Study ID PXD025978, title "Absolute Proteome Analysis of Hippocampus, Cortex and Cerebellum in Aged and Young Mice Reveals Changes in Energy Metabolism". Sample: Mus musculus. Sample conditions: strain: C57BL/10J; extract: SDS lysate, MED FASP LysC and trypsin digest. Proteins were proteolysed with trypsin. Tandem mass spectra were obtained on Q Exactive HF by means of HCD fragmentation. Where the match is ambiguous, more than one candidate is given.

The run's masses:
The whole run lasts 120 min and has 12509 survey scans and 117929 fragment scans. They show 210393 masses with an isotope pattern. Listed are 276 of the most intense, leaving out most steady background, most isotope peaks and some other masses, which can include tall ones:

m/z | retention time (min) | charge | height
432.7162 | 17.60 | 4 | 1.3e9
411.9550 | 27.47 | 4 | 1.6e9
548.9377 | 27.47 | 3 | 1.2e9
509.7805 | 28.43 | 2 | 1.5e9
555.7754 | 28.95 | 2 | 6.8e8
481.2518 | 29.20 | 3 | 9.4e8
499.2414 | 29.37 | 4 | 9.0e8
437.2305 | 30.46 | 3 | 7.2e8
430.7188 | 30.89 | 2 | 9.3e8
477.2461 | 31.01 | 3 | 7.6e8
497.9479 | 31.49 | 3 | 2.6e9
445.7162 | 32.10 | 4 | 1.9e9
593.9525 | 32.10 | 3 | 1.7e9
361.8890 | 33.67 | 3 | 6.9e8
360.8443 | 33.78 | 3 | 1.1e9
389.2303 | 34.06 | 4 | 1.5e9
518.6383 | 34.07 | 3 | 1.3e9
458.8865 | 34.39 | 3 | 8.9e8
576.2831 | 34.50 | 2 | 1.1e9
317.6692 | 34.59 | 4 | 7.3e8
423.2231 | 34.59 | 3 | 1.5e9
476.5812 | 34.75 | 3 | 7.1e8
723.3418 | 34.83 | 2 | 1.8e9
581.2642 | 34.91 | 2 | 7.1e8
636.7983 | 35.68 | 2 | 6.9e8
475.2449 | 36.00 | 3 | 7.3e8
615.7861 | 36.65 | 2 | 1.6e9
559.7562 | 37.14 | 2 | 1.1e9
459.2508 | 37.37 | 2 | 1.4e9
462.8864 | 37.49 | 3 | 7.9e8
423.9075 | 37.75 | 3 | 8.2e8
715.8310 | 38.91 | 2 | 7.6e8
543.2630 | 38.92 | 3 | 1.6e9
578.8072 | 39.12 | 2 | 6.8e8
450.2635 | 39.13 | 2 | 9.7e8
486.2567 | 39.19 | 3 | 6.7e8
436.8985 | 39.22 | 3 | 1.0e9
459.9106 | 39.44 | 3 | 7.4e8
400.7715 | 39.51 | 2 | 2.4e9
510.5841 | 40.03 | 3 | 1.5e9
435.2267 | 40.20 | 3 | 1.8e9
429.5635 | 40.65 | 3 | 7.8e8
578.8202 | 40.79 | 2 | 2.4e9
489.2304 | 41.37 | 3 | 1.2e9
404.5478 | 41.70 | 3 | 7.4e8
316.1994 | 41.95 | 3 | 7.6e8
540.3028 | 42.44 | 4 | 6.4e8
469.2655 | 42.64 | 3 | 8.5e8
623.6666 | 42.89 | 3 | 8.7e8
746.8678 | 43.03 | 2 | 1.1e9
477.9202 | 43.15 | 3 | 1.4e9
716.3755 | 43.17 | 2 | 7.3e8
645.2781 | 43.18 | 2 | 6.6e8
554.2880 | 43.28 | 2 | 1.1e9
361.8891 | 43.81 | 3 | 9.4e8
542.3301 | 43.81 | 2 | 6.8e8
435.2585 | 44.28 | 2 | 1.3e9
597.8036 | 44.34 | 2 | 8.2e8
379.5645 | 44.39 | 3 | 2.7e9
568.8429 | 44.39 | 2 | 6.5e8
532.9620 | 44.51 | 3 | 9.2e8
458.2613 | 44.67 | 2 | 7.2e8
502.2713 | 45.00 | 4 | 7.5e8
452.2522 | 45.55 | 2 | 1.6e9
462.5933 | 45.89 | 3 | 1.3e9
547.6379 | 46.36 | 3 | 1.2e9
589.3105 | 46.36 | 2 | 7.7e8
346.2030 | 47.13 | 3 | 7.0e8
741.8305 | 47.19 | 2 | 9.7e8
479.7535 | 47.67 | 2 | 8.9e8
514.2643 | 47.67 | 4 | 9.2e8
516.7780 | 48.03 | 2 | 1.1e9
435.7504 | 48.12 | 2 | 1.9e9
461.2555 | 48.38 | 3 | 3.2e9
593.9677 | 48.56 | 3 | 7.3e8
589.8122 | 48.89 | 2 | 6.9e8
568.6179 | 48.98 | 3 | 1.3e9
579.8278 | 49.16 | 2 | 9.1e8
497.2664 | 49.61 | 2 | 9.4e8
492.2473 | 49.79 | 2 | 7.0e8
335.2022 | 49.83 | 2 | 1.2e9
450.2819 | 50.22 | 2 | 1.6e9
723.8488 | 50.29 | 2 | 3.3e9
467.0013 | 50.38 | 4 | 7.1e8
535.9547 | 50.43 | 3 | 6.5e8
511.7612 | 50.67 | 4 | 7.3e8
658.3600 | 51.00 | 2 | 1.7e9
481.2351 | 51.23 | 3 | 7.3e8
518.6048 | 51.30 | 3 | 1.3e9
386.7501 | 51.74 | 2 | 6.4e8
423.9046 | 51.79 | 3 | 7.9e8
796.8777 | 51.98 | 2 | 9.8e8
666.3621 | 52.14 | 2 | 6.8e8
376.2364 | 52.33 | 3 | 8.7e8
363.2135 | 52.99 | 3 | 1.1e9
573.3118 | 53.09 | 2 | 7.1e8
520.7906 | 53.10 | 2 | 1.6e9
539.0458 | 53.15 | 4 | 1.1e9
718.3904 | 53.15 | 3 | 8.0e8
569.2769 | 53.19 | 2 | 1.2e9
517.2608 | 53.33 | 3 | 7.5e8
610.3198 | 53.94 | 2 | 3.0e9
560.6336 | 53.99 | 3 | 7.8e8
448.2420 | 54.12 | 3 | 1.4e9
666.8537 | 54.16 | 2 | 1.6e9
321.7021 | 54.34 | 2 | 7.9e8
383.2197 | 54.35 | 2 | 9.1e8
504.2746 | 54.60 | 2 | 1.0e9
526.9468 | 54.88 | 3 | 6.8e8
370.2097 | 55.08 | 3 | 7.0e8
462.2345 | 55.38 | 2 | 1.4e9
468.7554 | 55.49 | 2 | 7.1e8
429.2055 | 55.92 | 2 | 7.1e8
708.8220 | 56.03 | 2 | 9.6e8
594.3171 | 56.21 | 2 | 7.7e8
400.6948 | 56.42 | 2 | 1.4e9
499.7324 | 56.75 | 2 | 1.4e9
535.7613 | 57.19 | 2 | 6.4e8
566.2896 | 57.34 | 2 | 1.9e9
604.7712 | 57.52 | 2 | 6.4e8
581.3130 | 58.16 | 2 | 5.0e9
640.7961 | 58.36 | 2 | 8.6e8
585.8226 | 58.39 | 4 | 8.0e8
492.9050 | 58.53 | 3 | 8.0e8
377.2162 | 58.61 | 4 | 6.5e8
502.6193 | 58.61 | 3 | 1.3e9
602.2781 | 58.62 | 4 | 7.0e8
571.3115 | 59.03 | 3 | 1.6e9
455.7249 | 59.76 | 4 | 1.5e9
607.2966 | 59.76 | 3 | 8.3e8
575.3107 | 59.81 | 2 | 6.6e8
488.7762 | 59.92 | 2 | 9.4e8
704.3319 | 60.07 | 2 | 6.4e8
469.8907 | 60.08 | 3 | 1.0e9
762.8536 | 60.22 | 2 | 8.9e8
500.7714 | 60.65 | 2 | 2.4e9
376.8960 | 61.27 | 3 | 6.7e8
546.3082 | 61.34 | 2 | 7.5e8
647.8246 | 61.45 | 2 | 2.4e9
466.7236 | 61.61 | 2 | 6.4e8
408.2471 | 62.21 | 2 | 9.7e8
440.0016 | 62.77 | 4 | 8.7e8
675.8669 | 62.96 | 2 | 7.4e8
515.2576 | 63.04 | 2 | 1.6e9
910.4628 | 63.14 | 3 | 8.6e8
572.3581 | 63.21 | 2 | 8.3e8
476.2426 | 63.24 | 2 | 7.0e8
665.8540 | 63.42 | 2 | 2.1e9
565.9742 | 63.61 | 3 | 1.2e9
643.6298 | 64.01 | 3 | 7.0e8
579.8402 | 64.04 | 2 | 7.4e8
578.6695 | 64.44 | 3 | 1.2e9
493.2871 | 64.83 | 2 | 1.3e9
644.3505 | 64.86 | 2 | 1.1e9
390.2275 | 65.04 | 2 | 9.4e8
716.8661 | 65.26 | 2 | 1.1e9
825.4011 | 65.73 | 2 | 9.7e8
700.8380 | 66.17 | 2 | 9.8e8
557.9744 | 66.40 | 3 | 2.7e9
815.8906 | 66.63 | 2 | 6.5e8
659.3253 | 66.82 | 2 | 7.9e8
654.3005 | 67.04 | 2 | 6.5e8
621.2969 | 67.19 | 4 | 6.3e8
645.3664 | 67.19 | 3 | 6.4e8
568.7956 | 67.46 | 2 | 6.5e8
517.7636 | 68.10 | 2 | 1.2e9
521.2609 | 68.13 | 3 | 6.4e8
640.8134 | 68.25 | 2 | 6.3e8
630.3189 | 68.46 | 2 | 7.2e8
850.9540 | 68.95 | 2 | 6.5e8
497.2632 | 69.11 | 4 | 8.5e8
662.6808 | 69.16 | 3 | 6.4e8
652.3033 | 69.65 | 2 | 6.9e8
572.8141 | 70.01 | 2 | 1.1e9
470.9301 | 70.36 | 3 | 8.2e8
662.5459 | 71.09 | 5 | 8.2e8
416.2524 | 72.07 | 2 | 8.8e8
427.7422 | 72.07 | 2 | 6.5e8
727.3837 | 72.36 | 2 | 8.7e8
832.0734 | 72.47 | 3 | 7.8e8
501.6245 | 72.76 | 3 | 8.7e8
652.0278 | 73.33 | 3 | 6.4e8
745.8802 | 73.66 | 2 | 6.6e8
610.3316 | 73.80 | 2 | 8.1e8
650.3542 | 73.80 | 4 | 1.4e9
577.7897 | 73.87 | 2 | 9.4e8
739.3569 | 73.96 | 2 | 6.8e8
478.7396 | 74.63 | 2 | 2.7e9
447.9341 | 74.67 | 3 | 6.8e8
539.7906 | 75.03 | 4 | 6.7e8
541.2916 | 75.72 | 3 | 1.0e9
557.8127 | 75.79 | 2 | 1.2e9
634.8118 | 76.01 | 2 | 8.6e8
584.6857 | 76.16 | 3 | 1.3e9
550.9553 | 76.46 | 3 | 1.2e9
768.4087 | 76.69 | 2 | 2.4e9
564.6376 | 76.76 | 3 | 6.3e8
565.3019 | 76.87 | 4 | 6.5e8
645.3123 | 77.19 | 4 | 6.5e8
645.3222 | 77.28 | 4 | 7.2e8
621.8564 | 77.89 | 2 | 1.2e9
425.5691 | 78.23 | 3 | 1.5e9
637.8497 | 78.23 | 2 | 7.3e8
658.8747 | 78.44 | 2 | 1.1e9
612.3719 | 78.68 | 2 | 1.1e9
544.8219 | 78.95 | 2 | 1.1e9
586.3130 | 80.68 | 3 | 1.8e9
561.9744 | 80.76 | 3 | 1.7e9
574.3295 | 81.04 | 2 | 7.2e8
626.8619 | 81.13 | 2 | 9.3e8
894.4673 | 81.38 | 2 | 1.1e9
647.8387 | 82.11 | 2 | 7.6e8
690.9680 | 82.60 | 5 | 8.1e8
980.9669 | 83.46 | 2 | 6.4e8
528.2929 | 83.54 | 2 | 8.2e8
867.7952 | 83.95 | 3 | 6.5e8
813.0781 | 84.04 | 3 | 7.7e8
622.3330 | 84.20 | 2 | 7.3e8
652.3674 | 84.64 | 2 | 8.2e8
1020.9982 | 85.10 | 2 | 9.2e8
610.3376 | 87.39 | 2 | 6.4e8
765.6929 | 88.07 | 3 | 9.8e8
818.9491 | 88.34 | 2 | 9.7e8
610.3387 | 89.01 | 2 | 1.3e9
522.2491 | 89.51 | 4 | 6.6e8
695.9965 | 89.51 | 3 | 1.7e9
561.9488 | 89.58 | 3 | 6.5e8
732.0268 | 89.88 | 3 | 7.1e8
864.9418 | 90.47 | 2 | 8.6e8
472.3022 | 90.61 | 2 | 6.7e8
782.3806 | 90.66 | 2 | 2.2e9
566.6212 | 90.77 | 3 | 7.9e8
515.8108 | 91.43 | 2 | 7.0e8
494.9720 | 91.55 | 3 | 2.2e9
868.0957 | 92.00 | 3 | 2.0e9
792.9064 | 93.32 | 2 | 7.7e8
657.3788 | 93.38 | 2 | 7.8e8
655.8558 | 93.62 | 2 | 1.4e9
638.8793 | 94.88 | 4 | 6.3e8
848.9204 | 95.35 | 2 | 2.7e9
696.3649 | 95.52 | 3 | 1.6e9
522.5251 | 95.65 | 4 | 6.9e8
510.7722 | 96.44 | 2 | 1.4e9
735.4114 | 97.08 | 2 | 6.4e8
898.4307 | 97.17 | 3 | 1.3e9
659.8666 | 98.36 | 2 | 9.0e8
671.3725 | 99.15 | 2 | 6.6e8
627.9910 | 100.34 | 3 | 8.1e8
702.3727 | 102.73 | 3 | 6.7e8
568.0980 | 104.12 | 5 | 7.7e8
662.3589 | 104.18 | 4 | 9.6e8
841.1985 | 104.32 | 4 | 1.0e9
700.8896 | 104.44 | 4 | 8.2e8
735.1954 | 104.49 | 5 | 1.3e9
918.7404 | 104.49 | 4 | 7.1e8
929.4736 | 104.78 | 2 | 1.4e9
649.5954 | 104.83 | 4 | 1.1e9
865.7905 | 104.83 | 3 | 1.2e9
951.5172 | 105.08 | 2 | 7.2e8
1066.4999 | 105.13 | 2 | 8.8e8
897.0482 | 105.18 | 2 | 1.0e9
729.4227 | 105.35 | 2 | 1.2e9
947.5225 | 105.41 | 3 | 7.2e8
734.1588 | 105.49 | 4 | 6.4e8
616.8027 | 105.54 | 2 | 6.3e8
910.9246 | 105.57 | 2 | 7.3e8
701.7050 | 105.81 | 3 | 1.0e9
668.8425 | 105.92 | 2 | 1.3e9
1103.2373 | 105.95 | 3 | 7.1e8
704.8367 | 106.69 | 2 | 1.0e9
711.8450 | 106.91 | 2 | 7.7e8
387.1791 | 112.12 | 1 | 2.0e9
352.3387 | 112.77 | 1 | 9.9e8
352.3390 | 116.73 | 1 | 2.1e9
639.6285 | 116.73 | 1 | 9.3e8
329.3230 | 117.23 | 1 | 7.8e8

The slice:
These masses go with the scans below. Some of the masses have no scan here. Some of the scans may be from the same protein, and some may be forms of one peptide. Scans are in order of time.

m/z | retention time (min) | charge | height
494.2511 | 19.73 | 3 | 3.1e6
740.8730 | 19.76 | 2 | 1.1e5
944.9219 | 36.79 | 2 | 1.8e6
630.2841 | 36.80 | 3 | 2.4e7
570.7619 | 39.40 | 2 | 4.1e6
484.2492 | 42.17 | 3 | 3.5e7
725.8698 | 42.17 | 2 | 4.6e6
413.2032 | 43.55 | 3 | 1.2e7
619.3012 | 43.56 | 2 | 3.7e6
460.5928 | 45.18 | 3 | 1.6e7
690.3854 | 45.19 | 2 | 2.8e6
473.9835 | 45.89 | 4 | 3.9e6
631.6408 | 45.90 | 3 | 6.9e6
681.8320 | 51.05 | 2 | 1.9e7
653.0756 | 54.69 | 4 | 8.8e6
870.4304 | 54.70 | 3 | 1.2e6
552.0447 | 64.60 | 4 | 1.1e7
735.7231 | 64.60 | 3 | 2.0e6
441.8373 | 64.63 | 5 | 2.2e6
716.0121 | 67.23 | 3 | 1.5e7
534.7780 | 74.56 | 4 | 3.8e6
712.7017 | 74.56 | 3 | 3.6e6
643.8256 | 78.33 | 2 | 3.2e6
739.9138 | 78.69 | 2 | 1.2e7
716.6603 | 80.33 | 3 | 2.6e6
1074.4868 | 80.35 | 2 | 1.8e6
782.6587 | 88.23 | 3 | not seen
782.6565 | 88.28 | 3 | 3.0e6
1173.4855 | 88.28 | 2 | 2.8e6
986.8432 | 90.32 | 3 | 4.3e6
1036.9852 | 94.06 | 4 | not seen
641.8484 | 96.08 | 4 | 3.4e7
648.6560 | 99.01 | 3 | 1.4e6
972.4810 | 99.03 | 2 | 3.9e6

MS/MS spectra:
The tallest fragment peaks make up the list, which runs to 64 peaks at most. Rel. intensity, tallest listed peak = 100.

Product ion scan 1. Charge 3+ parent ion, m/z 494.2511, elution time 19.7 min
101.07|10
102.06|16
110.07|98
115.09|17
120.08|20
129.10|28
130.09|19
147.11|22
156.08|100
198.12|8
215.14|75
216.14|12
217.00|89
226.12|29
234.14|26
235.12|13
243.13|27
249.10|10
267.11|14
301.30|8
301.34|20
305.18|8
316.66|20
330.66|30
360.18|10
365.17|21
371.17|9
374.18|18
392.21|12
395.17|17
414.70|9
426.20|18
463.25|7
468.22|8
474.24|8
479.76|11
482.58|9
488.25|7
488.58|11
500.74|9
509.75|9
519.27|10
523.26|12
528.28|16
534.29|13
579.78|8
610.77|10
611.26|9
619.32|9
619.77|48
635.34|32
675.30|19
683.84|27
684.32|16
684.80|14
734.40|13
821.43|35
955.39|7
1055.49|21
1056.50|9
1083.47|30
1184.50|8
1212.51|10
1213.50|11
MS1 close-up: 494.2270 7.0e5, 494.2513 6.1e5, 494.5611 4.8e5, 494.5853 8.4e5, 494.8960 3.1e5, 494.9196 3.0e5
Peptide call: PQEAPHSVTAASASK
Assignment confidence: secure, 99%
Other contenders: none found
Peak identities: imm(Q) 101.07; imm(E) 102.06; imm(H) 110.07; y1-H2O 129.10; y1-NH3 130.09; y1 147.11; a2 198.12; y2-H2O 216.14; b2 226.12; y2 234.14; internal PH 235.12; y3 305.18; b6²⁺ 330.66; b7-H2O²⁺ 365.17; b7²⁺ 374.18; y4 392.21; b8-H2O²⁺ 414.70; b4 426.20; y5 463.25; b9²⁺ 474.24; y10²⁺ 479.76; precursor-H2O³⁺ 488.25; precursor-NH3³⁺ 488.58; b10-H2O²⁺ 500.74; b10²⁺ 509.75; y11-H2O²⁺ 519.27; b5 523.26; y11²⁺ 528.28; y6 534.29; b12-H2O²⁺ 579.78; y13-H2O²⁺ 619.32; y7 635.34; y14-NH3²⁺ 683.84; y8 734.40; y9 821.43

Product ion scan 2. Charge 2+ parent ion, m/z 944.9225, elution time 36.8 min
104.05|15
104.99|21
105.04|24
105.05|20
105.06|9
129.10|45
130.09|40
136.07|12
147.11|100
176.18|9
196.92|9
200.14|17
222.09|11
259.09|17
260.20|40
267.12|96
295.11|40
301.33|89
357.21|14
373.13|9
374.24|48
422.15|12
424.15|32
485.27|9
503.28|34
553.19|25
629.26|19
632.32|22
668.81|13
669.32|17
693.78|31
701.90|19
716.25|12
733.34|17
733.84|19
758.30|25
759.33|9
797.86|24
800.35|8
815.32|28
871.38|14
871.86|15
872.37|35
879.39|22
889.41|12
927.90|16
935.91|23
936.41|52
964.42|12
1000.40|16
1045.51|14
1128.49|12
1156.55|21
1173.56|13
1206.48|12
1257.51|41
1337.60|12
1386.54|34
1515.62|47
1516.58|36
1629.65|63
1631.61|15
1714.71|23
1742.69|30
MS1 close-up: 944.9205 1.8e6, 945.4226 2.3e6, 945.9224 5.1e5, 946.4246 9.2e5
Peptide call: MYEEYQRQEEENIK
Assignment confidence: secure, 99%
Other contenders: none found
Peak identities: imm(M) 104.05; y1-H2O 129.10; y1-NH3 130.09; imm(Y) 136.07; y1 147.11; internal EE 259.09; y2 260.20; a2 267.12; b2 295.11; y3-NH3 357.21; internal EEN 373.13; y3 374.24; internal YEE 422.15; b3 424.15; y4-H2O 485.27; y4 503.28; b4 553.19; b9²⁺ 629.26; y5 632.32; b10²⁺ 693.78; b5 716.25; y11²⁺ 733.34; y11²⁺ 13C 733.84; b11²⁺ 758.30; y12²⁺ 797.86; b12²⁺ 815.32; b13²⁺ 871.86; y13²⁺ 879.39; y7 889.41; precursor-H2O²⁺ 935.91; precursor-NH3²⁺ 936.41; b7 1000.40; y8 1045.51; b8 1128.49; y9-NH3 1156.55; y9 1173.56; b9 1257.51; b10 1386.54; b11 1515.62; b12 1629.65; b13 1742.69

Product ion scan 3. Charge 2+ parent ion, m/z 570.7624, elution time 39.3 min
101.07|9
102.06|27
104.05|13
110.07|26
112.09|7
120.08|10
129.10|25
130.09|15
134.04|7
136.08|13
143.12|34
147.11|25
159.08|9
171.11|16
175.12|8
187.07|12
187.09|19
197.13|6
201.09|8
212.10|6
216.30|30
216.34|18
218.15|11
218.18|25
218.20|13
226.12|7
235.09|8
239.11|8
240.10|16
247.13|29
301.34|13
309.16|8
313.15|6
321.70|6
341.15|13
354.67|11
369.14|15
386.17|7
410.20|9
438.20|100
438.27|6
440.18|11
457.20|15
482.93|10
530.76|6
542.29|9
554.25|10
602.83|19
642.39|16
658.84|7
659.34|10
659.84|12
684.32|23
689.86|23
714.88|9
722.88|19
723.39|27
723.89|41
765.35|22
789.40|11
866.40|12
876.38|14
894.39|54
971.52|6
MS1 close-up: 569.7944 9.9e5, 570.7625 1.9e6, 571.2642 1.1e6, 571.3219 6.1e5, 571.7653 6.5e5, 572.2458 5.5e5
Peptide call: QQEAPPGGEID
Assignment confidence: secure, 99%
Other contenders: none found
Peak identities: a1 101.07; imm(E) 102.06; y1 134.04; internal PGG 212.10; b2-H2O 239.11; b2-NH3 240.10; y2 247.13; internal PPGG 309.16; internal PGGE 341.15; b3-NH3 369.14; b3 386.17; internal PPGGE 438.20; b4-NH3 440.18; b4 457.20; b5 554.25; y7 684.32; b8 765.35; y9-H2O 866.40; b9-H2O 876.38; b9 894.39

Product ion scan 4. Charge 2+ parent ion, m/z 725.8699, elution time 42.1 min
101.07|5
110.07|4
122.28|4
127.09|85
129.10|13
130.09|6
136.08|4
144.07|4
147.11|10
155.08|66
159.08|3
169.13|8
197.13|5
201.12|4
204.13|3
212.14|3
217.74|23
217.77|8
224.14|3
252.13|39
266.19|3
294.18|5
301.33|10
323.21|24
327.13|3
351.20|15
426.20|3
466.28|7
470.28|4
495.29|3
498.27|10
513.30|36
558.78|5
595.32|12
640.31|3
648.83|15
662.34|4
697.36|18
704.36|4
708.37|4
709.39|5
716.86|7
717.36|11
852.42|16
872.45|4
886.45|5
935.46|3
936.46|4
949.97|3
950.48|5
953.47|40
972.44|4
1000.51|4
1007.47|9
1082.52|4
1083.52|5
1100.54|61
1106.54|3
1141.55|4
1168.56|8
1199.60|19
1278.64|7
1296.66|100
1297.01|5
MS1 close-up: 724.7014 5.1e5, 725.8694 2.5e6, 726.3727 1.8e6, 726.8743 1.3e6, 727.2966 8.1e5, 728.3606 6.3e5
Peptide call: GPPVFTQEERYK
Assignment confidence: secure, 99%
Other contenders: none found
Peak identities: imm(Q) 101.07; a2 127.09; y1-H2O 129.10; y1-NH3 130.09; imm(Y) 136.08; y1 147.11; b2 155.08; internal PV-CO 169.13; internal PV 197.13; a3 224.14; b3 252.13; internal PPV 294.18; a4 323.21; b4 351.20; y3 466.28; a5 470.28; b5 498.27; y4 595.32; y10²⁺ 648.83; y11²⁺ 697.36; precursor-H2O²⁺ 716.86; precursor-H2O²⁺ 13C 717.36; y6 852.42; y7-H2O 935.46; y7 953.47; y8-H2O 1082.52; y8-NH3 1083.52; y8 1100.54; b10 1141.55; y9 1199.60; y10-H2O 1278.64; y10 1296.66

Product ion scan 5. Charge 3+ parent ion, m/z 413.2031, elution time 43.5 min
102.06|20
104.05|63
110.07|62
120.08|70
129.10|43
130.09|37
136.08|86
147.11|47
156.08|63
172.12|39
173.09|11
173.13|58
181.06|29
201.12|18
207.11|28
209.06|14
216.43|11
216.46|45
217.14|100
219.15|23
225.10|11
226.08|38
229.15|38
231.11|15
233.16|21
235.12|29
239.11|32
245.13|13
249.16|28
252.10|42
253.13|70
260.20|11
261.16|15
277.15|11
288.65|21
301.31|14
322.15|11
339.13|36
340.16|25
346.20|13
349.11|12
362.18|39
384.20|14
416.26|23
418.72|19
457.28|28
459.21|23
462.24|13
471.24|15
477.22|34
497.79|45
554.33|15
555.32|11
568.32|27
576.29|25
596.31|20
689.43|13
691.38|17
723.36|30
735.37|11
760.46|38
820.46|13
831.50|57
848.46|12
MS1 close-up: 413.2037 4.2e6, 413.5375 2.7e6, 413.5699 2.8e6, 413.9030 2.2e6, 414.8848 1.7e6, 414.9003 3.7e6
Peptide call: ENASIFVHSPH
Assignment confidence: secure, 99%
Other contenders: none found
Peak identities: a1 102.06; imm(H) 110.07; imm(F) 120.08; y1 156.08; b2-H2O 226.08; y2-H2O 235.12; y4²⁺ 239.11; y2 253.13; y5²⁺ 288.65; y3-H2O 322.15; y3 340.16; y6²⁺ 362.18; internal FVH 384.20; y7²⁺ 418.72; y4-H2O 459.21; y8²⁺ 462.24; internal FVHS 471.24; y4 477.22; y5 576.29; y6 723.36

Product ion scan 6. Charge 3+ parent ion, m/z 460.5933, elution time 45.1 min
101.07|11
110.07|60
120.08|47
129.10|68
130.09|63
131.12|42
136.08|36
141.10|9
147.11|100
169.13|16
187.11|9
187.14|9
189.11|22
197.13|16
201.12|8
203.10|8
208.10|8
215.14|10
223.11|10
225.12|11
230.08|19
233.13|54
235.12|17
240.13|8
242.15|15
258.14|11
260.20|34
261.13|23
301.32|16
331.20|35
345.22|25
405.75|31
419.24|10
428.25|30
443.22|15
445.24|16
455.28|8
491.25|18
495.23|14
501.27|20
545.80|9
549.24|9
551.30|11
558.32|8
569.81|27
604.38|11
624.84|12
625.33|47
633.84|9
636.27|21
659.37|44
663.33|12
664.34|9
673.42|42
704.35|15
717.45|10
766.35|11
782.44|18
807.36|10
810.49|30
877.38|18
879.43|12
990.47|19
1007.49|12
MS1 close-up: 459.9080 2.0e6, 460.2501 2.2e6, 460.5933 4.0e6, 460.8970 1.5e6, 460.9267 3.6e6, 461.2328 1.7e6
Peptide call: LQNN(+0.98)VHGSVGIIK
Assignment confidence: uncertain, 50%
Other contenders: LQN(+0.98)NVHGSVGIIK (uncertain, 45%)
The fragments leave the site open.
Peak identities (first sequence): imm(Q) 101.07; imm(H) 110.07; y1-H2O 129.10; y1-NH3 130.09; y1 147.11; y3²⁺ 187.14; b2-NH3 225.12; b2 242.15; y2 260.20; y8²⁺ 405.75; y9²⁺ 455.28; y11²⁺ 569.81; y12-H2O²⁺ 624.84; y12-NH3²⁺ 625.33; y12²⁺ 633.84; y7 673.42; y8 810.49; b10-NH3 990.47; b10 1007.49

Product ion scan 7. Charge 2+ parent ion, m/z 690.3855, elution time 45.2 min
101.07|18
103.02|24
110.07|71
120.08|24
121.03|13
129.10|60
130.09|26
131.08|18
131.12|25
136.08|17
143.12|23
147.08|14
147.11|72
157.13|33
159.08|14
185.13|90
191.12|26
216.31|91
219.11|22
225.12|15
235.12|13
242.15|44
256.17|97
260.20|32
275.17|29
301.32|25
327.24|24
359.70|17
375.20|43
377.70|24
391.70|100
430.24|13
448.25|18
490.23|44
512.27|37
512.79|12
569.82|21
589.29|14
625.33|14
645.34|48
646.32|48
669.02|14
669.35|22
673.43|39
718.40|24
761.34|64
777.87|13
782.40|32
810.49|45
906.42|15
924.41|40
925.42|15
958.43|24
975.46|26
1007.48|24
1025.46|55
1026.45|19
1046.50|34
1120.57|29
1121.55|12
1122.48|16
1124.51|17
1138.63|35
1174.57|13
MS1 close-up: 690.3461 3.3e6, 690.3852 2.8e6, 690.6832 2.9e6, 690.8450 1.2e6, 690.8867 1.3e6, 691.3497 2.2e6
Peptide call: LQNN(+0.98)VHGSVGIIK
Assignment confidence: uncertain, 50%
Other contenders: LQN(+0.98)NVHGSVGIIK (uncertain, 45%)
The fragments leave the site open.
Peak identities (first sequence): imm(Q) 101.07; imm(H) 110.07; y1-H2O 129.10; y1-NH3 130.09; y1 147.11; b2-NH3 225.12; b2 242.15; y2 260.20; y10²⁺ 512.79; y11²⁺ 569.82; y12-NH3²⁺ 625.33; y7 673.43; y8 810.49; b10 1007.48; b11 1120.57; y11 1138.63

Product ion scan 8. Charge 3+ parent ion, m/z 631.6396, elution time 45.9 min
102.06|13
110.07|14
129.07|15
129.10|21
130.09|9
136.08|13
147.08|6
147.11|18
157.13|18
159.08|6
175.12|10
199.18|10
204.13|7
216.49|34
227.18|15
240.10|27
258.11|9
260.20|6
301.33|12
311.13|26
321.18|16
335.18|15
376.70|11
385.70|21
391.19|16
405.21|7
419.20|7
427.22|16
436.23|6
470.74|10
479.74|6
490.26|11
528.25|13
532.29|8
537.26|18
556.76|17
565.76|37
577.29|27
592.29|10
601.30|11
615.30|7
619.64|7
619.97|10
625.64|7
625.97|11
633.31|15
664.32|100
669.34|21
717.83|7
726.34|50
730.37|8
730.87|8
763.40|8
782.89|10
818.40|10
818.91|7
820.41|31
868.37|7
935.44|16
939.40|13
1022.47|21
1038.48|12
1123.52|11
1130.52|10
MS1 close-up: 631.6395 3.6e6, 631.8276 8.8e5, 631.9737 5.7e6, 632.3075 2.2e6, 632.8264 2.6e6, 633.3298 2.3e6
Peptide call: DFRIHTTSDGVSSVSER
Assignment confidence: secure, 99%
Other contenders: none found
Peak identities: imm(E) 102.06; imm(H) 110.07; y1 175.12; b5²⁺ 335.18; b6-H2O²⁺ 376.70; b6²⁺ 385.70; y3 391.19; b3 419.20; b7-H2O²⁺ 427.22; b7²⁺ 436.23; b8-H2O²⁺ 470.74; b8²⁺ 479.74; y4 490.26; b9-H2O²⁺ 528.25; b4 532.29; b9²⁺ 537.26; b10-H2O²⁺ 556.76; b10²⁺ 565.76; y5 577.29; b11²⁺ 615.30; precursor-H2O³⁺ 625.64; precursor-NH3³⁺ 625.97; y6 664.32; b5 669.34; y7 763.40; y8 820.41; y9 935.44; y10 1022.47; y11 1123.52; b10 1130.52

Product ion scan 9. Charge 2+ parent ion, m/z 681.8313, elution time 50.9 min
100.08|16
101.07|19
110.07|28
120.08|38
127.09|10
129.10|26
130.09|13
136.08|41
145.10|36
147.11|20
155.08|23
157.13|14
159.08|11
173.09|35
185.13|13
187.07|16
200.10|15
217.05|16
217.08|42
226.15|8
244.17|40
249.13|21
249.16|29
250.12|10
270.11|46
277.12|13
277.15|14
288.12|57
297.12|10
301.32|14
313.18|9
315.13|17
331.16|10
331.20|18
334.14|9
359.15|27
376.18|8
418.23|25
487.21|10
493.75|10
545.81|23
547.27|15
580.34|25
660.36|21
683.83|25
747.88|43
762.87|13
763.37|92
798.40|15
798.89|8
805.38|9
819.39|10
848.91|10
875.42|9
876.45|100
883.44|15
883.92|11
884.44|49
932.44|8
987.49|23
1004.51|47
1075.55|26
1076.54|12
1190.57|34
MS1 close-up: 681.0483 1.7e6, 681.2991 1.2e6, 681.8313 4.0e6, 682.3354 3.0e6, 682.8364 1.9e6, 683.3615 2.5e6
Peptide call: ATDAQLCLESSPK
Assignment confidence: secure, 99%
Other contenders: none found
Peak identities: imm(Q) 101.07; y1-H2O 129.10; y1-NH3 130.09; a2 145.10; y1 147.11; b2-H2O 155.08; internal DA-CO 159.08; b2 173.09; internal DA 187.07; internal AQ 200.10; internal TD 217.08; y2-H2O 226.15; y2 244.17; b3-H2O 270.11; b3 288.12; y3-H2O 313.18; internal DAQ 315.13; a4 331.16; y3 331.20; b4 359.15; y4 418.23; b5 487.21; y9-H2O²⁺ 493.75; y5 547.27; y6 660.36; y7 763.37; y8 876.45; y9-NH3 987.49; y9 1004.51; y10 1075.55; y11 1190.57

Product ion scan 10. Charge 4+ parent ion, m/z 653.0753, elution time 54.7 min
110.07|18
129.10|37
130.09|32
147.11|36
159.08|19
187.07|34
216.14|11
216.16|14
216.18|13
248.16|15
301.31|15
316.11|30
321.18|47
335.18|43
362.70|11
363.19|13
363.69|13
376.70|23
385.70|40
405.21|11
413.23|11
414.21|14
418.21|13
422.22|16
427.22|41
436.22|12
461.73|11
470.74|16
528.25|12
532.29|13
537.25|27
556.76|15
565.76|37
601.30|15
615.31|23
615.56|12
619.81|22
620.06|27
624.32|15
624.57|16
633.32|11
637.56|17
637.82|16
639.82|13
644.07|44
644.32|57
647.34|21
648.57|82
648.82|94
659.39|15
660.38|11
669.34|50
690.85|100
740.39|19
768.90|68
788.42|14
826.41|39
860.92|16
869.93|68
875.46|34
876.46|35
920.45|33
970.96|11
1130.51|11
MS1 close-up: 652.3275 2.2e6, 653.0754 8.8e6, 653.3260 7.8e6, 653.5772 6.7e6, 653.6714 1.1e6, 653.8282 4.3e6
Compared with scan 8, this peptide measures about 716.38 Da heavier. Recurring here: scan 8's b4, b5, b5²⁺, b6²⁺, b7²⁺, b9²⁺, b10 and b10²⁺.
Peptide call: DFRIHTTSDGVSSVSERELASSTK
Assignment confidence: secure, 99%
Other contenders: none found
Peak identities: imm(H) 110.07; y1-H2O 129.10; y1-NH3 130.09; y1 147.11; internal AS 159.08; y2 248.16; b5²⁺ 335.18; b6-H2O²⁺ 376.70; b6²⁺ 385.70; y4 422.22; b7-H2O²⁺ 427.22; b7²⁺ 436.22; b8-H2O²⁺ 470.74; b9-H2O²⁺ 528.25; b4 532.29; b9²⁺ 537.25; b10-H2O²⁺ 556.76; b10²⁺ 565.76; y23⁴⁺ 624.32; y23⁴⁺ 13C 624.57; y12²⁺ 647.34; precursor-H2O⁴⁺ 648.57; precursor-NH3⁴⁺ 648.82; b5 669.34; y13²⁺ 690.85; y14²⁺ 740.39; y15²⁺ 768.90; y16²⁺ 826.41; y17-H2O²⁺ 860.92; y17²⁺ 869.93; y18²⁺ 920.45; b10 1130.51

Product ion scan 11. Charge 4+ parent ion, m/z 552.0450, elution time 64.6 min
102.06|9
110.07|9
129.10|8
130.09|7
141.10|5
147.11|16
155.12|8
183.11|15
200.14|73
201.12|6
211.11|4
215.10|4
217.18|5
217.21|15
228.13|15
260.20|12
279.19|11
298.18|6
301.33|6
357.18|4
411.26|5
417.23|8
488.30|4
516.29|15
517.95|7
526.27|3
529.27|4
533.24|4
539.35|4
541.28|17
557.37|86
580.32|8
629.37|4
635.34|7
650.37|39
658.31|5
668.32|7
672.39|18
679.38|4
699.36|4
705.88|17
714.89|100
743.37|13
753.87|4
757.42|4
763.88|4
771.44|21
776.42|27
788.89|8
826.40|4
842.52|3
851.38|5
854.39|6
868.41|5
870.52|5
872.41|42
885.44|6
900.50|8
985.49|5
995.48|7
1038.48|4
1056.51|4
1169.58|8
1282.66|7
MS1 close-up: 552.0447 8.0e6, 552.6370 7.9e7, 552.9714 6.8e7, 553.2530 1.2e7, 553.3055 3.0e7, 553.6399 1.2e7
Peptide call: RPYVIAGLHFDQEVNRYK
Assignment confidence: probable, 90%
Other contenders: none found
Peak identities: imm(E) 102.06; imm(H) 110.07; y1-H2O 129.10; y1-NH3 130.09; y1 147.11; b3 417.23; a4 488.30; b4 516.29; y8²⁺ 526.27; y4 580.32; b5 629.37; b11²⁺ 635.34; y10²⁺ 668.32; y5 679.38; b12²⁺ 699.36; b13²⁺ 763.88; y13²⁺ 788.89; a8 842.52; b8 870.52

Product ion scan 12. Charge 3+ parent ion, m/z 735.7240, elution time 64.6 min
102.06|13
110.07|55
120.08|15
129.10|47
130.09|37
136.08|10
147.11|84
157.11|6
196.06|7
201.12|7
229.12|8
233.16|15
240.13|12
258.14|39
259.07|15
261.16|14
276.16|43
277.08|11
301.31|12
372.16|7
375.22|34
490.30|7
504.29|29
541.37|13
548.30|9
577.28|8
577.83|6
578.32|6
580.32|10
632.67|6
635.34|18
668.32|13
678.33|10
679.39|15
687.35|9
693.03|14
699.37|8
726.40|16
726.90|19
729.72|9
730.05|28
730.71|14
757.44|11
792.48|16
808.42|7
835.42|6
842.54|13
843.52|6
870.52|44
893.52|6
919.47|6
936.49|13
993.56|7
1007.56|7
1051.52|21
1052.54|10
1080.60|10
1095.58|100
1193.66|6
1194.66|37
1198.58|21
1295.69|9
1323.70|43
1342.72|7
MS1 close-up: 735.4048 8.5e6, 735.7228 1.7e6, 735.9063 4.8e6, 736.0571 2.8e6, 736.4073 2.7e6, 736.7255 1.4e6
Same neutral mass as scan 11, in a different charge state and at about the same time. Shared peaks include that scan's b8, b11²⁺, b12²⁺, y1, y4 and y10²⁺.
Peptide call: RPYVIAGLHFDQEVNRYK
Assignment confidence: secure, 99%
Other contenders: none found
Peak identities: imm(E) 102.06; imm(H) 110.07; imm(F) 120.08; y1-H2O 129.10; y1-NH3 130.09; imm(Y) 136.08; y1 147.11; b9²⁺ 504.29; b10²⁺ 577.83; y4 580.32; b11²⁺ 635.34; y10²⁺ 668.32; y5 679.39; b12²⁺ 699.37; precursor-H2O³⁺ 729.72; precursor-NH3³⁺ 730.05; b7 757.44; y6 808.42; b8 870.52; y7-NH3 919.47; y7 936.49; y8 1051.52; y9 1198.58
Another precursor seems to contribute: LFYRVLTSDVEK/2 at m/z 735.40, with b2 261.16; y2 276.16; y3 375.22; y5 577.28; y6 678.33; b6 792.48; b7 893.52; b9 1095.58; b10 1194.66; b11 1323.70

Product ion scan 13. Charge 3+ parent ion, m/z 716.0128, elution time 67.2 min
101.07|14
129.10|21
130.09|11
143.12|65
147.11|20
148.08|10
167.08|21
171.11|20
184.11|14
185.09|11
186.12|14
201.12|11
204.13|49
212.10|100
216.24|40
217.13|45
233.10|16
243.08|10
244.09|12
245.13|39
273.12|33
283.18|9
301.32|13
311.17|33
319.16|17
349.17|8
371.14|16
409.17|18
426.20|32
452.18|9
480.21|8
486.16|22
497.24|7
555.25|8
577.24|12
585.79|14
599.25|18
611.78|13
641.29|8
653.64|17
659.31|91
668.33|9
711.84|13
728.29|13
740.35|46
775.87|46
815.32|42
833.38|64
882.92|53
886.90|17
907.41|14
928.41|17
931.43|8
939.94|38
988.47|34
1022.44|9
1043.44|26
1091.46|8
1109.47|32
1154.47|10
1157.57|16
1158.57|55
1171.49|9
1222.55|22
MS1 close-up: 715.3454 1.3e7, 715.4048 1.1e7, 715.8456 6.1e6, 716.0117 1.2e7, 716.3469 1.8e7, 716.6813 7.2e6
Peptide call: AVPNVDAGSIISDTERSDDGK
Assignment confidence: secure, 99%
Other contenders: none found
Peak identities: y1-H2O 129.10; y1-NH3 130.09; a2 143.12; y1 147.11; b2 171.11; internal PN-CO 184.11; y2-H2O 186.12; internal SI 201.12; y2 204.13; internal PN 212.10; internal DAG 244.09; internal VPN 311.17; y3 319.16; internal PNVD 426.20; internal PNVDA 497.24; y11²⁺ 611.78; y6-H2O 659.31; y13²⁺ 711.84; y14²⁺ 740.35; y15²⁺ 775.87; y16²⁺ 833.38; y17²⁺ 882.92; y8 907.41; y18-NH3²⁺ 931.43; y18²⁺ 939.94; y19²⁺ 988.47; y9 1022.44; y10-H2O 1091.46; y10 1109.47; y11 1222.55

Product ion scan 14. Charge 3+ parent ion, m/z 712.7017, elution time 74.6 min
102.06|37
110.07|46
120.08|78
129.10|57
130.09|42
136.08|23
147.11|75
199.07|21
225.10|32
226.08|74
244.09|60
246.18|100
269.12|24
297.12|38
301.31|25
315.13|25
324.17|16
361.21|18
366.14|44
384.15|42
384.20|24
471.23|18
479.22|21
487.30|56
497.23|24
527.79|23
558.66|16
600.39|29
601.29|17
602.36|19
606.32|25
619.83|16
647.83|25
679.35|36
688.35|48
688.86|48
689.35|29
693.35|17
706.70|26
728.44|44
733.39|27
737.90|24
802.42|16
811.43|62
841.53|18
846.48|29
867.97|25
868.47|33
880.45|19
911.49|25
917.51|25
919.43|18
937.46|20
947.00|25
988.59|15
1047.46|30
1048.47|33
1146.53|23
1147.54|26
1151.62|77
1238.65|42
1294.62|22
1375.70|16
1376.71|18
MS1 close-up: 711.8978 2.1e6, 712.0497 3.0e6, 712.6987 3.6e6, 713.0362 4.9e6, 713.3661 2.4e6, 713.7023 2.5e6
Relative to scan 5, this peptide measures about 898.50 Da heavier. Moved by the same mass, divided by the ion's charge: that scan's y2 to 1151.62 (y10 here), y3 to 1238.65 (y11 here), y4 to 1375.70 (y12 here), y4²⁺ to 688.35 (y12²⁺ here), y5²⁺ to 737.90 (y13²⁺ here).
Peptide call: ENASIFVHSPHALMLQDVK
Assignment confidence: secure, 99%
Other contenders: none found
Peak identities: a1 102.06; imm(H) 110.07; imm(F) 120.08; y1-H2O 129.10; y1-NH3 130.09; y1 147.11; internal HS 225.10; b2-H2O 226.08; b2 244.09; y2 246.18; b3-H2O 297.12; b3 315.13; internal VHS 324.17; y3 361.21; b4-H2O 384.15; internal FVH 384.20; b5-H2O 497.23; y9²⁺ 527.79; b11-H2O²⁺ 601.29; y5 602.36; y11²⁺ 619.83; y12-H2O²⁺ 679.35; y12²⁺ 688.35; y12²⁺ 13C 688.86; b13-H2O²⁺ 693.35; precursor-H2O³⁺ 706.70; y6 733.39; y13²⁺ 737.90; y14-H2O²⁺ 802.42; y14²⁺ 811.43; y7 846.48; y15²⁺ 867.97; y15²⁺ 13C 868.47; y16²⁺ 911.49; y8 917.51; y17²⁺ 947.00; y10 1151.62; y11 1238.65; y12 1375.70; y12 13C 1376.71

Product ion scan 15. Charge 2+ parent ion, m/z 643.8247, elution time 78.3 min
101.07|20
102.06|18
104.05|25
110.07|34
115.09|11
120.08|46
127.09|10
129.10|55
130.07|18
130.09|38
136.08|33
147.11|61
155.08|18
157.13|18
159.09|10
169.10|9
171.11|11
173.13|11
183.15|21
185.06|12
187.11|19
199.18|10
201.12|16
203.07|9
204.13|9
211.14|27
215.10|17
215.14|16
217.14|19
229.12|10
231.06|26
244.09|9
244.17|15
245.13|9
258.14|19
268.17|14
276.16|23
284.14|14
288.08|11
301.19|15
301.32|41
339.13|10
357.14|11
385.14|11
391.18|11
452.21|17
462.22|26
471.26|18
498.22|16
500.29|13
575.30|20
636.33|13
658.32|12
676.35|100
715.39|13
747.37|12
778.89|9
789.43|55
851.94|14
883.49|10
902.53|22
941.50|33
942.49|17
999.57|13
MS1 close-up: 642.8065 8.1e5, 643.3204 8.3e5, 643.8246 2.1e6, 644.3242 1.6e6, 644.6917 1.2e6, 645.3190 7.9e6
Peptide call: DN(+0.98)GPLITLADEK
Assignment confidence: secure, 98%
Other contenders: none found
Peak identities: imm(E) 102.06; y1-H2O 129.10; y1-NH3 130.09; y1 147.11; a2 203.07; b2 231.06; y2-H2O 258.14; internal GPL 268.17; y2 276.16; b3 288.08; a4 357.14; b4 385.14; y3 391.18; y4 462.22; b5 498.22; y9²⁺ 500.29; y5 575.30; y6 676.35; y7 789.43; y9 999.57

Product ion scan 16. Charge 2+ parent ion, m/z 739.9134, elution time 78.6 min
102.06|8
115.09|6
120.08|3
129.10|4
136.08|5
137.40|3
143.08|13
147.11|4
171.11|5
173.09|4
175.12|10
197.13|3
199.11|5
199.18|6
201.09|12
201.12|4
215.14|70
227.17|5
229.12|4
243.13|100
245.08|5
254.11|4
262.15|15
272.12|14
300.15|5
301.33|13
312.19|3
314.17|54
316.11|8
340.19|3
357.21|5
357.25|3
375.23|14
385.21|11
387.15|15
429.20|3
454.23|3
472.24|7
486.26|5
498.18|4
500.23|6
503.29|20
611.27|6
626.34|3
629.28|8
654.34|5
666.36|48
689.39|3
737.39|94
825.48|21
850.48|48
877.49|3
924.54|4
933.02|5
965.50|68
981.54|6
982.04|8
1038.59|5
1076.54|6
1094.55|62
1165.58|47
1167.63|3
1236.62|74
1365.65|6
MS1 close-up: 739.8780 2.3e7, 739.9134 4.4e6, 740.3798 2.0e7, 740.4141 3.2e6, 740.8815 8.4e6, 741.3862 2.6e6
Peptide call: TPLENVPGNLSPIK
Assignment confidence: probable, 90%
Other contenders: none found
Peak identities: imm(E) 102.06; y1-H2O 129.10; y1 147.11; a2 171.11; b2 199.11; b3 312.19; y3 357.25; b6 654.34; y13²⁺ 689.39; y8 825.48; y9 924.54; y10 1038.59; y11 1167.63
Another precursor seems to contribute: LEAAEDIAYQLSR/2 at m/z 739.88, with y1 175.12; b2 243.13; y2 262.15; b3 314.17; y3 375.23; b4 385.21; y4 503.29; b6 629.28; y5 666.36; y6 737.39; y7 850.48; y8 965.50; y9 1094.55; y10 1165.58; y11 1236.62

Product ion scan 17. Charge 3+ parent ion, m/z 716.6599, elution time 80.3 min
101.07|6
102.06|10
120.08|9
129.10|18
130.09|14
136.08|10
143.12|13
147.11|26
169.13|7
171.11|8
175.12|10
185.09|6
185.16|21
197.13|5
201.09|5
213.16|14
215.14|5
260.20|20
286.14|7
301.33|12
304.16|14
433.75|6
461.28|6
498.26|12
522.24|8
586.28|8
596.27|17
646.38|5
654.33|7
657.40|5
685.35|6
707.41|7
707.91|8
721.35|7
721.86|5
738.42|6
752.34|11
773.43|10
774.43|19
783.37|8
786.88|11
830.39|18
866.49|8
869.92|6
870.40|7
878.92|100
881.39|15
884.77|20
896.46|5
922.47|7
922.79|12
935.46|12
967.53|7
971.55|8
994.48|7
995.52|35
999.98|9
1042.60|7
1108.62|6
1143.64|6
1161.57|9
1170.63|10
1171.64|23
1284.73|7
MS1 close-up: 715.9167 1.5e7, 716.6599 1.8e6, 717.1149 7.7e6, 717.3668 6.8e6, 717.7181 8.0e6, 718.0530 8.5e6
Peptide call: GLDYAEMTATTLETESSNSK
Assignment confidence: probable, 90%
Other contenders: none found
Peak identities: imm(E) 102.06; y1-H2O 129.10; y1-NH3 130.09; imm(Y) 136.08; a2 143.12; y1 147.11; b2 171.11; b3 286.14; y5 522.24; y7 752.34; b8 881.39; y9 994.48

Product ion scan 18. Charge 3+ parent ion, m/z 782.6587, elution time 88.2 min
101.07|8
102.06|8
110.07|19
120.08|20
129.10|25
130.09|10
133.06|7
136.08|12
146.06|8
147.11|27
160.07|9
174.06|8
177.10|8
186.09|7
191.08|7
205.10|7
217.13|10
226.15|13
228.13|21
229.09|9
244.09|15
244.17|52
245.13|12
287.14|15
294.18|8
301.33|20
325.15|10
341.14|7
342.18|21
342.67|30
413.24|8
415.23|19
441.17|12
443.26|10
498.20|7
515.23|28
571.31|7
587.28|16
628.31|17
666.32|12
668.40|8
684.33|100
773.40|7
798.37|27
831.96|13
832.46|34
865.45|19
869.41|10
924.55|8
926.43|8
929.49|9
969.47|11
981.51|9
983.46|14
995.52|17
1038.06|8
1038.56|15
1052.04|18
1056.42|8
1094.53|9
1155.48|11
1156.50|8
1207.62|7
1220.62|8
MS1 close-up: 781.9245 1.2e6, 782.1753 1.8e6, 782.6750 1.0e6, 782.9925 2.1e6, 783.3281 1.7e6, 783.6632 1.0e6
Peptide call: (+42.01)-MLNNLTDCEDGDGGANPGDGNPK
Assignment confidence: secure, 99%
Other contenders: none found
Peak identities: imm(E) 102.06; y1-H2O 129.10; y1-NH3 130.09; a1 146.06; y1 147.11; b1 174.06; internal AN 186.09; y2-H2O 226.15; internal LN 228.13; internal NN 229.09; y2 244.17; b2 287.14; internal LNN 342.18; y7²⁺ 342.67; y4 415.23; internal PGDGN 441.17; b4-NH3 498.20; b4 515.23; y6 587.28; b5 628.31; y7-H2O 666.32; y7 684.33; y8 798.37; y9 869.41; y10 926.43; y11 983.46

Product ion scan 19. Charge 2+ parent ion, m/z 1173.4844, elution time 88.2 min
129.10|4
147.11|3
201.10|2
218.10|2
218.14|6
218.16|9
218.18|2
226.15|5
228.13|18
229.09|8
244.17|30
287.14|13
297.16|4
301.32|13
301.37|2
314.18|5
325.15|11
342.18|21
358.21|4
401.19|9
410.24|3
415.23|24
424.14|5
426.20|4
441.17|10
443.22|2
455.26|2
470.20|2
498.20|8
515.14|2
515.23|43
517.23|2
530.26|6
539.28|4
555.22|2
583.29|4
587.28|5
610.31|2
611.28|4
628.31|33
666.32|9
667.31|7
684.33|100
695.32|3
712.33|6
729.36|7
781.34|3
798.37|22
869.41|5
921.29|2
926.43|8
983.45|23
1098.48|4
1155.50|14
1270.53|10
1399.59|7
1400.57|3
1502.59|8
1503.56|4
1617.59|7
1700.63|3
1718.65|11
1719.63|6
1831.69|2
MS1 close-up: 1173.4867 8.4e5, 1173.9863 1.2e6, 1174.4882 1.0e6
Same neutral mass as scan 18, at another charge and at about the same time. Recurring here: that scan's y2, y4, y6, y7, y8, y9, y10 and y11.
Peptide call: (+42.01)-MLNNLTDCEDGDGGANPGDGNPK
Assignment confidence: secure, 99%
Other contenders: none found
Peak identities: y1-H2O 129.10; y1 147.11; internal NN-CO 201.10; y2-H2O 226.15; internal LN 228.13; internal NN 229.09; y2 244.17; b2 287.14; internal LNN 342.18; y3 358.21; b3 401.19; y4 415.23; internal PGDGN 441.17; internal NNLT 443.22; internal LNNL 455.26; b4-NH3 498.20; b4 515.23; y5 530.26; y6 587.28; b5-H2O 610.31; b5-NH3 611.28; b5 628.31; y7-H2O 666.32; y7-NH3 667.31; y7 684.33; b6-NH3 712.33; b6 729.36; y8 798.37; y9 869.41; y10 926.43; y11 983.45; y12 1098.48; y13 1155.50; y14 1270.53; y16 1502.59; y18-H2O 1700.63; y18 1718.65

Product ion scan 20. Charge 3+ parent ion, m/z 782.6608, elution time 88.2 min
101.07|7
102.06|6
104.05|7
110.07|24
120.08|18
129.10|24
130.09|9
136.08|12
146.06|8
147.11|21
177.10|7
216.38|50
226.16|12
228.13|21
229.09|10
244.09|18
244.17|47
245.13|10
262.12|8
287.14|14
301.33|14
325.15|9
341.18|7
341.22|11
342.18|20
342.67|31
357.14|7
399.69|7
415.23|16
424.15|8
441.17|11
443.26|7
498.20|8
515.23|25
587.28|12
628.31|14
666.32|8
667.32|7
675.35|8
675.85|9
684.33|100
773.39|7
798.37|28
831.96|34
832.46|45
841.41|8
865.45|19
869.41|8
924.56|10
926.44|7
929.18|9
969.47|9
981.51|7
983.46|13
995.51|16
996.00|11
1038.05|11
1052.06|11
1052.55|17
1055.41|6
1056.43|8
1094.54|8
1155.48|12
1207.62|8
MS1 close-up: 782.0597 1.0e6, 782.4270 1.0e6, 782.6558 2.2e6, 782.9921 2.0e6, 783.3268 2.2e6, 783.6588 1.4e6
The same precursor as scan 18 and at about the same time. The peaks in common include that scan's y4, y6, y7, y7²⁺, y8, y9, y10 and y11.
Peptide call: (+42.01)-MLNNLTDCEDGDGGANPGDGNPK
Assignment confidence: secure, 99%
Other contenders: none found
Peak identities: imm(E) 102.06; imm(M) 104.05; y1-H2O 129.10; y1-NH3 130.09; a1 146.06; y1 147.11; y2-H2O 226.16; internal LN 228.13; internal NN 229.09; y2 244.17; b2 287.14; y3-NH3 341.18; internal LNN 342.18; y7²⁺ 342.67; y8²⁺ 399.69; y4 415.23; internal PGDGN 441.17; b4-NH3 498.20; b4 515.23; y6 587.28; b5 628.31; y7-H2O 666.32; y7 684.33; y8 798.37; y9 869.41; y10 926.44; y11 983.46

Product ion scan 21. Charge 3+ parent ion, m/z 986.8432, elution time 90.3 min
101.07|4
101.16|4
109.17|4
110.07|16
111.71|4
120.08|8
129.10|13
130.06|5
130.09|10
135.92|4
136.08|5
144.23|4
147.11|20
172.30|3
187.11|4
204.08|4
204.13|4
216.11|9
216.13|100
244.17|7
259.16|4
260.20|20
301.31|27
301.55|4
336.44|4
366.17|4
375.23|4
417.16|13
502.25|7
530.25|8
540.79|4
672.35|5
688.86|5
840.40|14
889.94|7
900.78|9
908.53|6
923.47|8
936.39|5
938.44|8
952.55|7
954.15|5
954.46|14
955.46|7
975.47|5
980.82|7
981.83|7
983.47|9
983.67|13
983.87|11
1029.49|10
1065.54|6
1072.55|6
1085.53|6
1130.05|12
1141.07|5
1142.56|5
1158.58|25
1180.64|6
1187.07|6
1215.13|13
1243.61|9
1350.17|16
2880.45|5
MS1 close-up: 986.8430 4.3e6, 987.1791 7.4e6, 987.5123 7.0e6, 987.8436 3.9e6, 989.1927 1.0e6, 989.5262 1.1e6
Peptide call: VSDDILGSSDRPGSGVHVEVHDLLVDIK
Assignment confidence: probable, 90%
Other contenders: none found
Peak identities: imm(H) 110.07; y1-H2O 129.10; y1-NH3 130.09; y1 147.11; b2 187.11; y2 260.20; internal HVE 366.17; y3 375.23; b4 417.16; a5 502.25; b5 530.25; b17²⁺ 840.40; b18²⁺ 889.94; y8 952.55; b19²⁺ 954.46; precursor-H2O³⁺ 980.82; b22²⁺ 1130.05; y22²⁺ 1158.58; y10 1180.64; y23²⁺ 1215.13; b26²⁺ 1350.17

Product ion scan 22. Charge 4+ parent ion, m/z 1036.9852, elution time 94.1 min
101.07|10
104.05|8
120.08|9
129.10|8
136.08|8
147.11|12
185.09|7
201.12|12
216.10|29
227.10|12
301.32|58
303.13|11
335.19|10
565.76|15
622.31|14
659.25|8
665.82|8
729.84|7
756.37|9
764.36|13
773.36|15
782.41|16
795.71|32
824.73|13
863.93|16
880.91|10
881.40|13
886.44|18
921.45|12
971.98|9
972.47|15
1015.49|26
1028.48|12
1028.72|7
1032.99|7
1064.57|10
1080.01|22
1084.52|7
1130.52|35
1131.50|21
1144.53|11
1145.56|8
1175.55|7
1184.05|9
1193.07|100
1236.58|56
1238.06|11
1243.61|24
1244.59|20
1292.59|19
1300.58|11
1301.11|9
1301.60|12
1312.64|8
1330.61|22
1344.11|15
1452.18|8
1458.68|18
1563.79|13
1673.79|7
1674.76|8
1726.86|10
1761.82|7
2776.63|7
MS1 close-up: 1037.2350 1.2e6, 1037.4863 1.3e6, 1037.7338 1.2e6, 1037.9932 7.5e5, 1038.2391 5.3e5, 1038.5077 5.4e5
Peptide call: GGMEIREIEDLSQSQSPESETDYPVSTDTRDLLMSTK
Assignment confidence: secure, 99%
Other contenders: none found
Peak identities: imm(Q) 101.07; imm(M) 104.05; y1-H2O 129.10; imm(Y) 136.08; y1 147.11; internal SP 185.09; internal LS 201.12; internal SQ 216.10; internal PE 227.10; internal SQS 303.13; y3 335.19; b10²⁺ 565.76; b11²⁺ 622.31; internal PESETD 659.25; b12²⁺ 665.82; b13²⁺ 729.84; b14-H2O²⁺ 764.36; b7 773.36; y14²⁺ 782.41; y21³⁺ 795.71; y22³⁺ 824.73; y15²⁺ 863.93; b16²⁺ 880.91; b16²⁺ 13C 881.40; b8 886.44; y16²⁺ 921.45; y17²⁺ 971.98; b9 1015.49; b19-H2O²⁺ 1028.48; y9 1064.57; y19²⁺ 1080.01; b10 1130.52; y20²⁺ 1144.53; y21-H2O²⁺ 1184.05; y21²⁺ 1193.07; y22²⁺ 1236.58; b11 1243.61; y23²⁺ 1300.58; b12-H2O 1312.64; b12 1330.61; y24²⁺ 1344.11; b13 1458.68; y14 1563.79; b15 1673.79; y15 1726.86

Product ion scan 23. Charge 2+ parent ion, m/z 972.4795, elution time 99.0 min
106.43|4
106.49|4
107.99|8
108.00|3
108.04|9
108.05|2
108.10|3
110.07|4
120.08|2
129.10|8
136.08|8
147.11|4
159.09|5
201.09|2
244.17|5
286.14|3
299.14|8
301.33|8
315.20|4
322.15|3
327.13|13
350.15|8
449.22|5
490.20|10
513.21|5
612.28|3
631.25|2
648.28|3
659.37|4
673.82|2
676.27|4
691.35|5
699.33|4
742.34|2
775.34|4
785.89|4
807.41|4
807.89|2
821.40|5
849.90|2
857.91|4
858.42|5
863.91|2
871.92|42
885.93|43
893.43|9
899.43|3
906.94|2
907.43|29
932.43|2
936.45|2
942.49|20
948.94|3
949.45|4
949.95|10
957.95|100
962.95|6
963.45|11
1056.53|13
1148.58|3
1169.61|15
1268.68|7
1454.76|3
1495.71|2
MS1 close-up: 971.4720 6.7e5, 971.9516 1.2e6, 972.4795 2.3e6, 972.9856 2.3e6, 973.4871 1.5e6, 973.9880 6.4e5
Peptide call: YYYWVINPADSSGIAPK
Assignment confidence: secure, 99%
Other contenders: none found
Peak identities: y1-H2O 129.10; imm(Y) 136.08; y1 147.11; imm(W) 159.09; y2 244.17; a2 299.14; y3 315.20; b2 327.13; internal YWV 449.22; b3 490.20; internal YYW 513.21; internal YYWV 612.28; y7 659.37; b5 775.34; y10 942.49; y11 1056.53; y12 1169.61; y13 1268.68; y14 1454.76

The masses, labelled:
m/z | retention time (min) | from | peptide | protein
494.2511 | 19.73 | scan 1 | PQEAPHSVTAASASK | Nbea
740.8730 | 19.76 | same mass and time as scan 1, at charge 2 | PQEAPHSVTAASASK | Nbea
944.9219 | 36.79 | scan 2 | MYEEYQRQEEENIK | Nbea
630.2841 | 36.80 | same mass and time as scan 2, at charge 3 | MYEEYQRQEEENIK | Nbea
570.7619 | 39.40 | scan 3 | QQEAPPGGEID | Pcyt2
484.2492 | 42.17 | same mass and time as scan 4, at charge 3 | GPPVFTQEERYK | Pcyt2
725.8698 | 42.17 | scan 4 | GPPVFTQEERYK | Pcyt2
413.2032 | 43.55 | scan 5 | ENASIFVHSPH | Nbea
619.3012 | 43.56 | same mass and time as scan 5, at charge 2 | ENASIFVHSPH | Nbea
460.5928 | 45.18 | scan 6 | LQNN(+0.98)VHGSVGIIK (site uncertain) | Nbea
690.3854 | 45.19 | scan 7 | LQNN(+0.98)VHGSVGIIK (site uncertain) | Nbea
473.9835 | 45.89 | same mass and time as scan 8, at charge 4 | DFRIHTTSDGVSSVSER | Nbea
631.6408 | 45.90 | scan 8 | DFRIHTTSDGVSSVSER | Nbea
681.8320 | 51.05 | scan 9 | ATDAQLCLESSPK | Nbea (or a close relative)
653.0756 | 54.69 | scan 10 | DFRIHTTSDGVSSVSERELASSTK | Nbea
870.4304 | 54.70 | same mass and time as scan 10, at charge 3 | DFRIHTTSDGVSSVSERELASSTK | Nbea
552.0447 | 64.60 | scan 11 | RPYVIAGLHFDQEVNRYK | Pcyt2
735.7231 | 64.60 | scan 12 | RPYVIAGLHFDQEVNRYK | Pcyt2
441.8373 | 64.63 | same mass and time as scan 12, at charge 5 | RPYVIAGLHFDQEVNRYK | Pcyt2
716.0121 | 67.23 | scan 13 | AVPNVDAGSIISDTERSDDGK | Nbea
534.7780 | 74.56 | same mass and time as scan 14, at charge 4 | ENASIFVHSPHALMLQDVK | Nbea
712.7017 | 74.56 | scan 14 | ENASIFVHSPHALMLQDVK | Nbea
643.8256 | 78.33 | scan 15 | DN(+0.98)GPLITLADEK | Nbea
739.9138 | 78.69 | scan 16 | TPLENVPGNLSPIK | Nbea
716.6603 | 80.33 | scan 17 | GLDYAEMTATTLETESSNSK | Nbea
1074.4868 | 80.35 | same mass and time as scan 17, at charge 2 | GLDYAEMTATTLETESSNSK | Nbea
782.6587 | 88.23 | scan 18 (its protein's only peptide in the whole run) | (+42.01)-MLNNLTDCEDGDGGANPGDGNPK | Slc12a5 (or a close relative) (rests on one peptide)
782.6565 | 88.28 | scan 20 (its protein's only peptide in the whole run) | (+42.01)-MLNNLTDCEDGDGGANPGDGNPK | Slc12a5 (or a close relative) (rests on one peptide)
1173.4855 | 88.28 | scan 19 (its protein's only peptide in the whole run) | (+42.01)-MLNNLTDCEDGDGGANPGDGNPK | Slc12a5 (or a close relative) (rests on one peptide)
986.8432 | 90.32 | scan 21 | VSDDILGSSDRPGSGVHVEVHDLLVDIK | Nbea
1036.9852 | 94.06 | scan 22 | GGMEIREIEDLSQSQSPESETDYPVSTDTRDLLMSTK | Nbea
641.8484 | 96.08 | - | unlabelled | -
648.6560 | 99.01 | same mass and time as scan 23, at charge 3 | YYYWVINPADSSGIAPK | Nbea
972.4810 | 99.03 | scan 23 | YYYWVINPADSSGIAPK | Nbea

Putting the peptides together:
- Scans 1, 2, 5, 6, 7, 8, 9, 10, 13, 14, 15, 16, 17, 21, 22 and 23: 15 peptides of Neurobeachin (Nbea, Q9EPN1). These scans cover residues 441-472, 639-655, 951-964, 986-1050, 1097-1109, 1115-1126, 1197-1261 and 1494-1522 of its 2936 residues. 1 of the peptides could also come from a close relative.
- Scans 3, 4, 11 and 12: 3 peptides of Ethanolamine-phosphate cytidylyltransferase (Pcyt2, Q922E4). These scans cover residues 67-78, 260-277 and 394-404 of its 404 residues.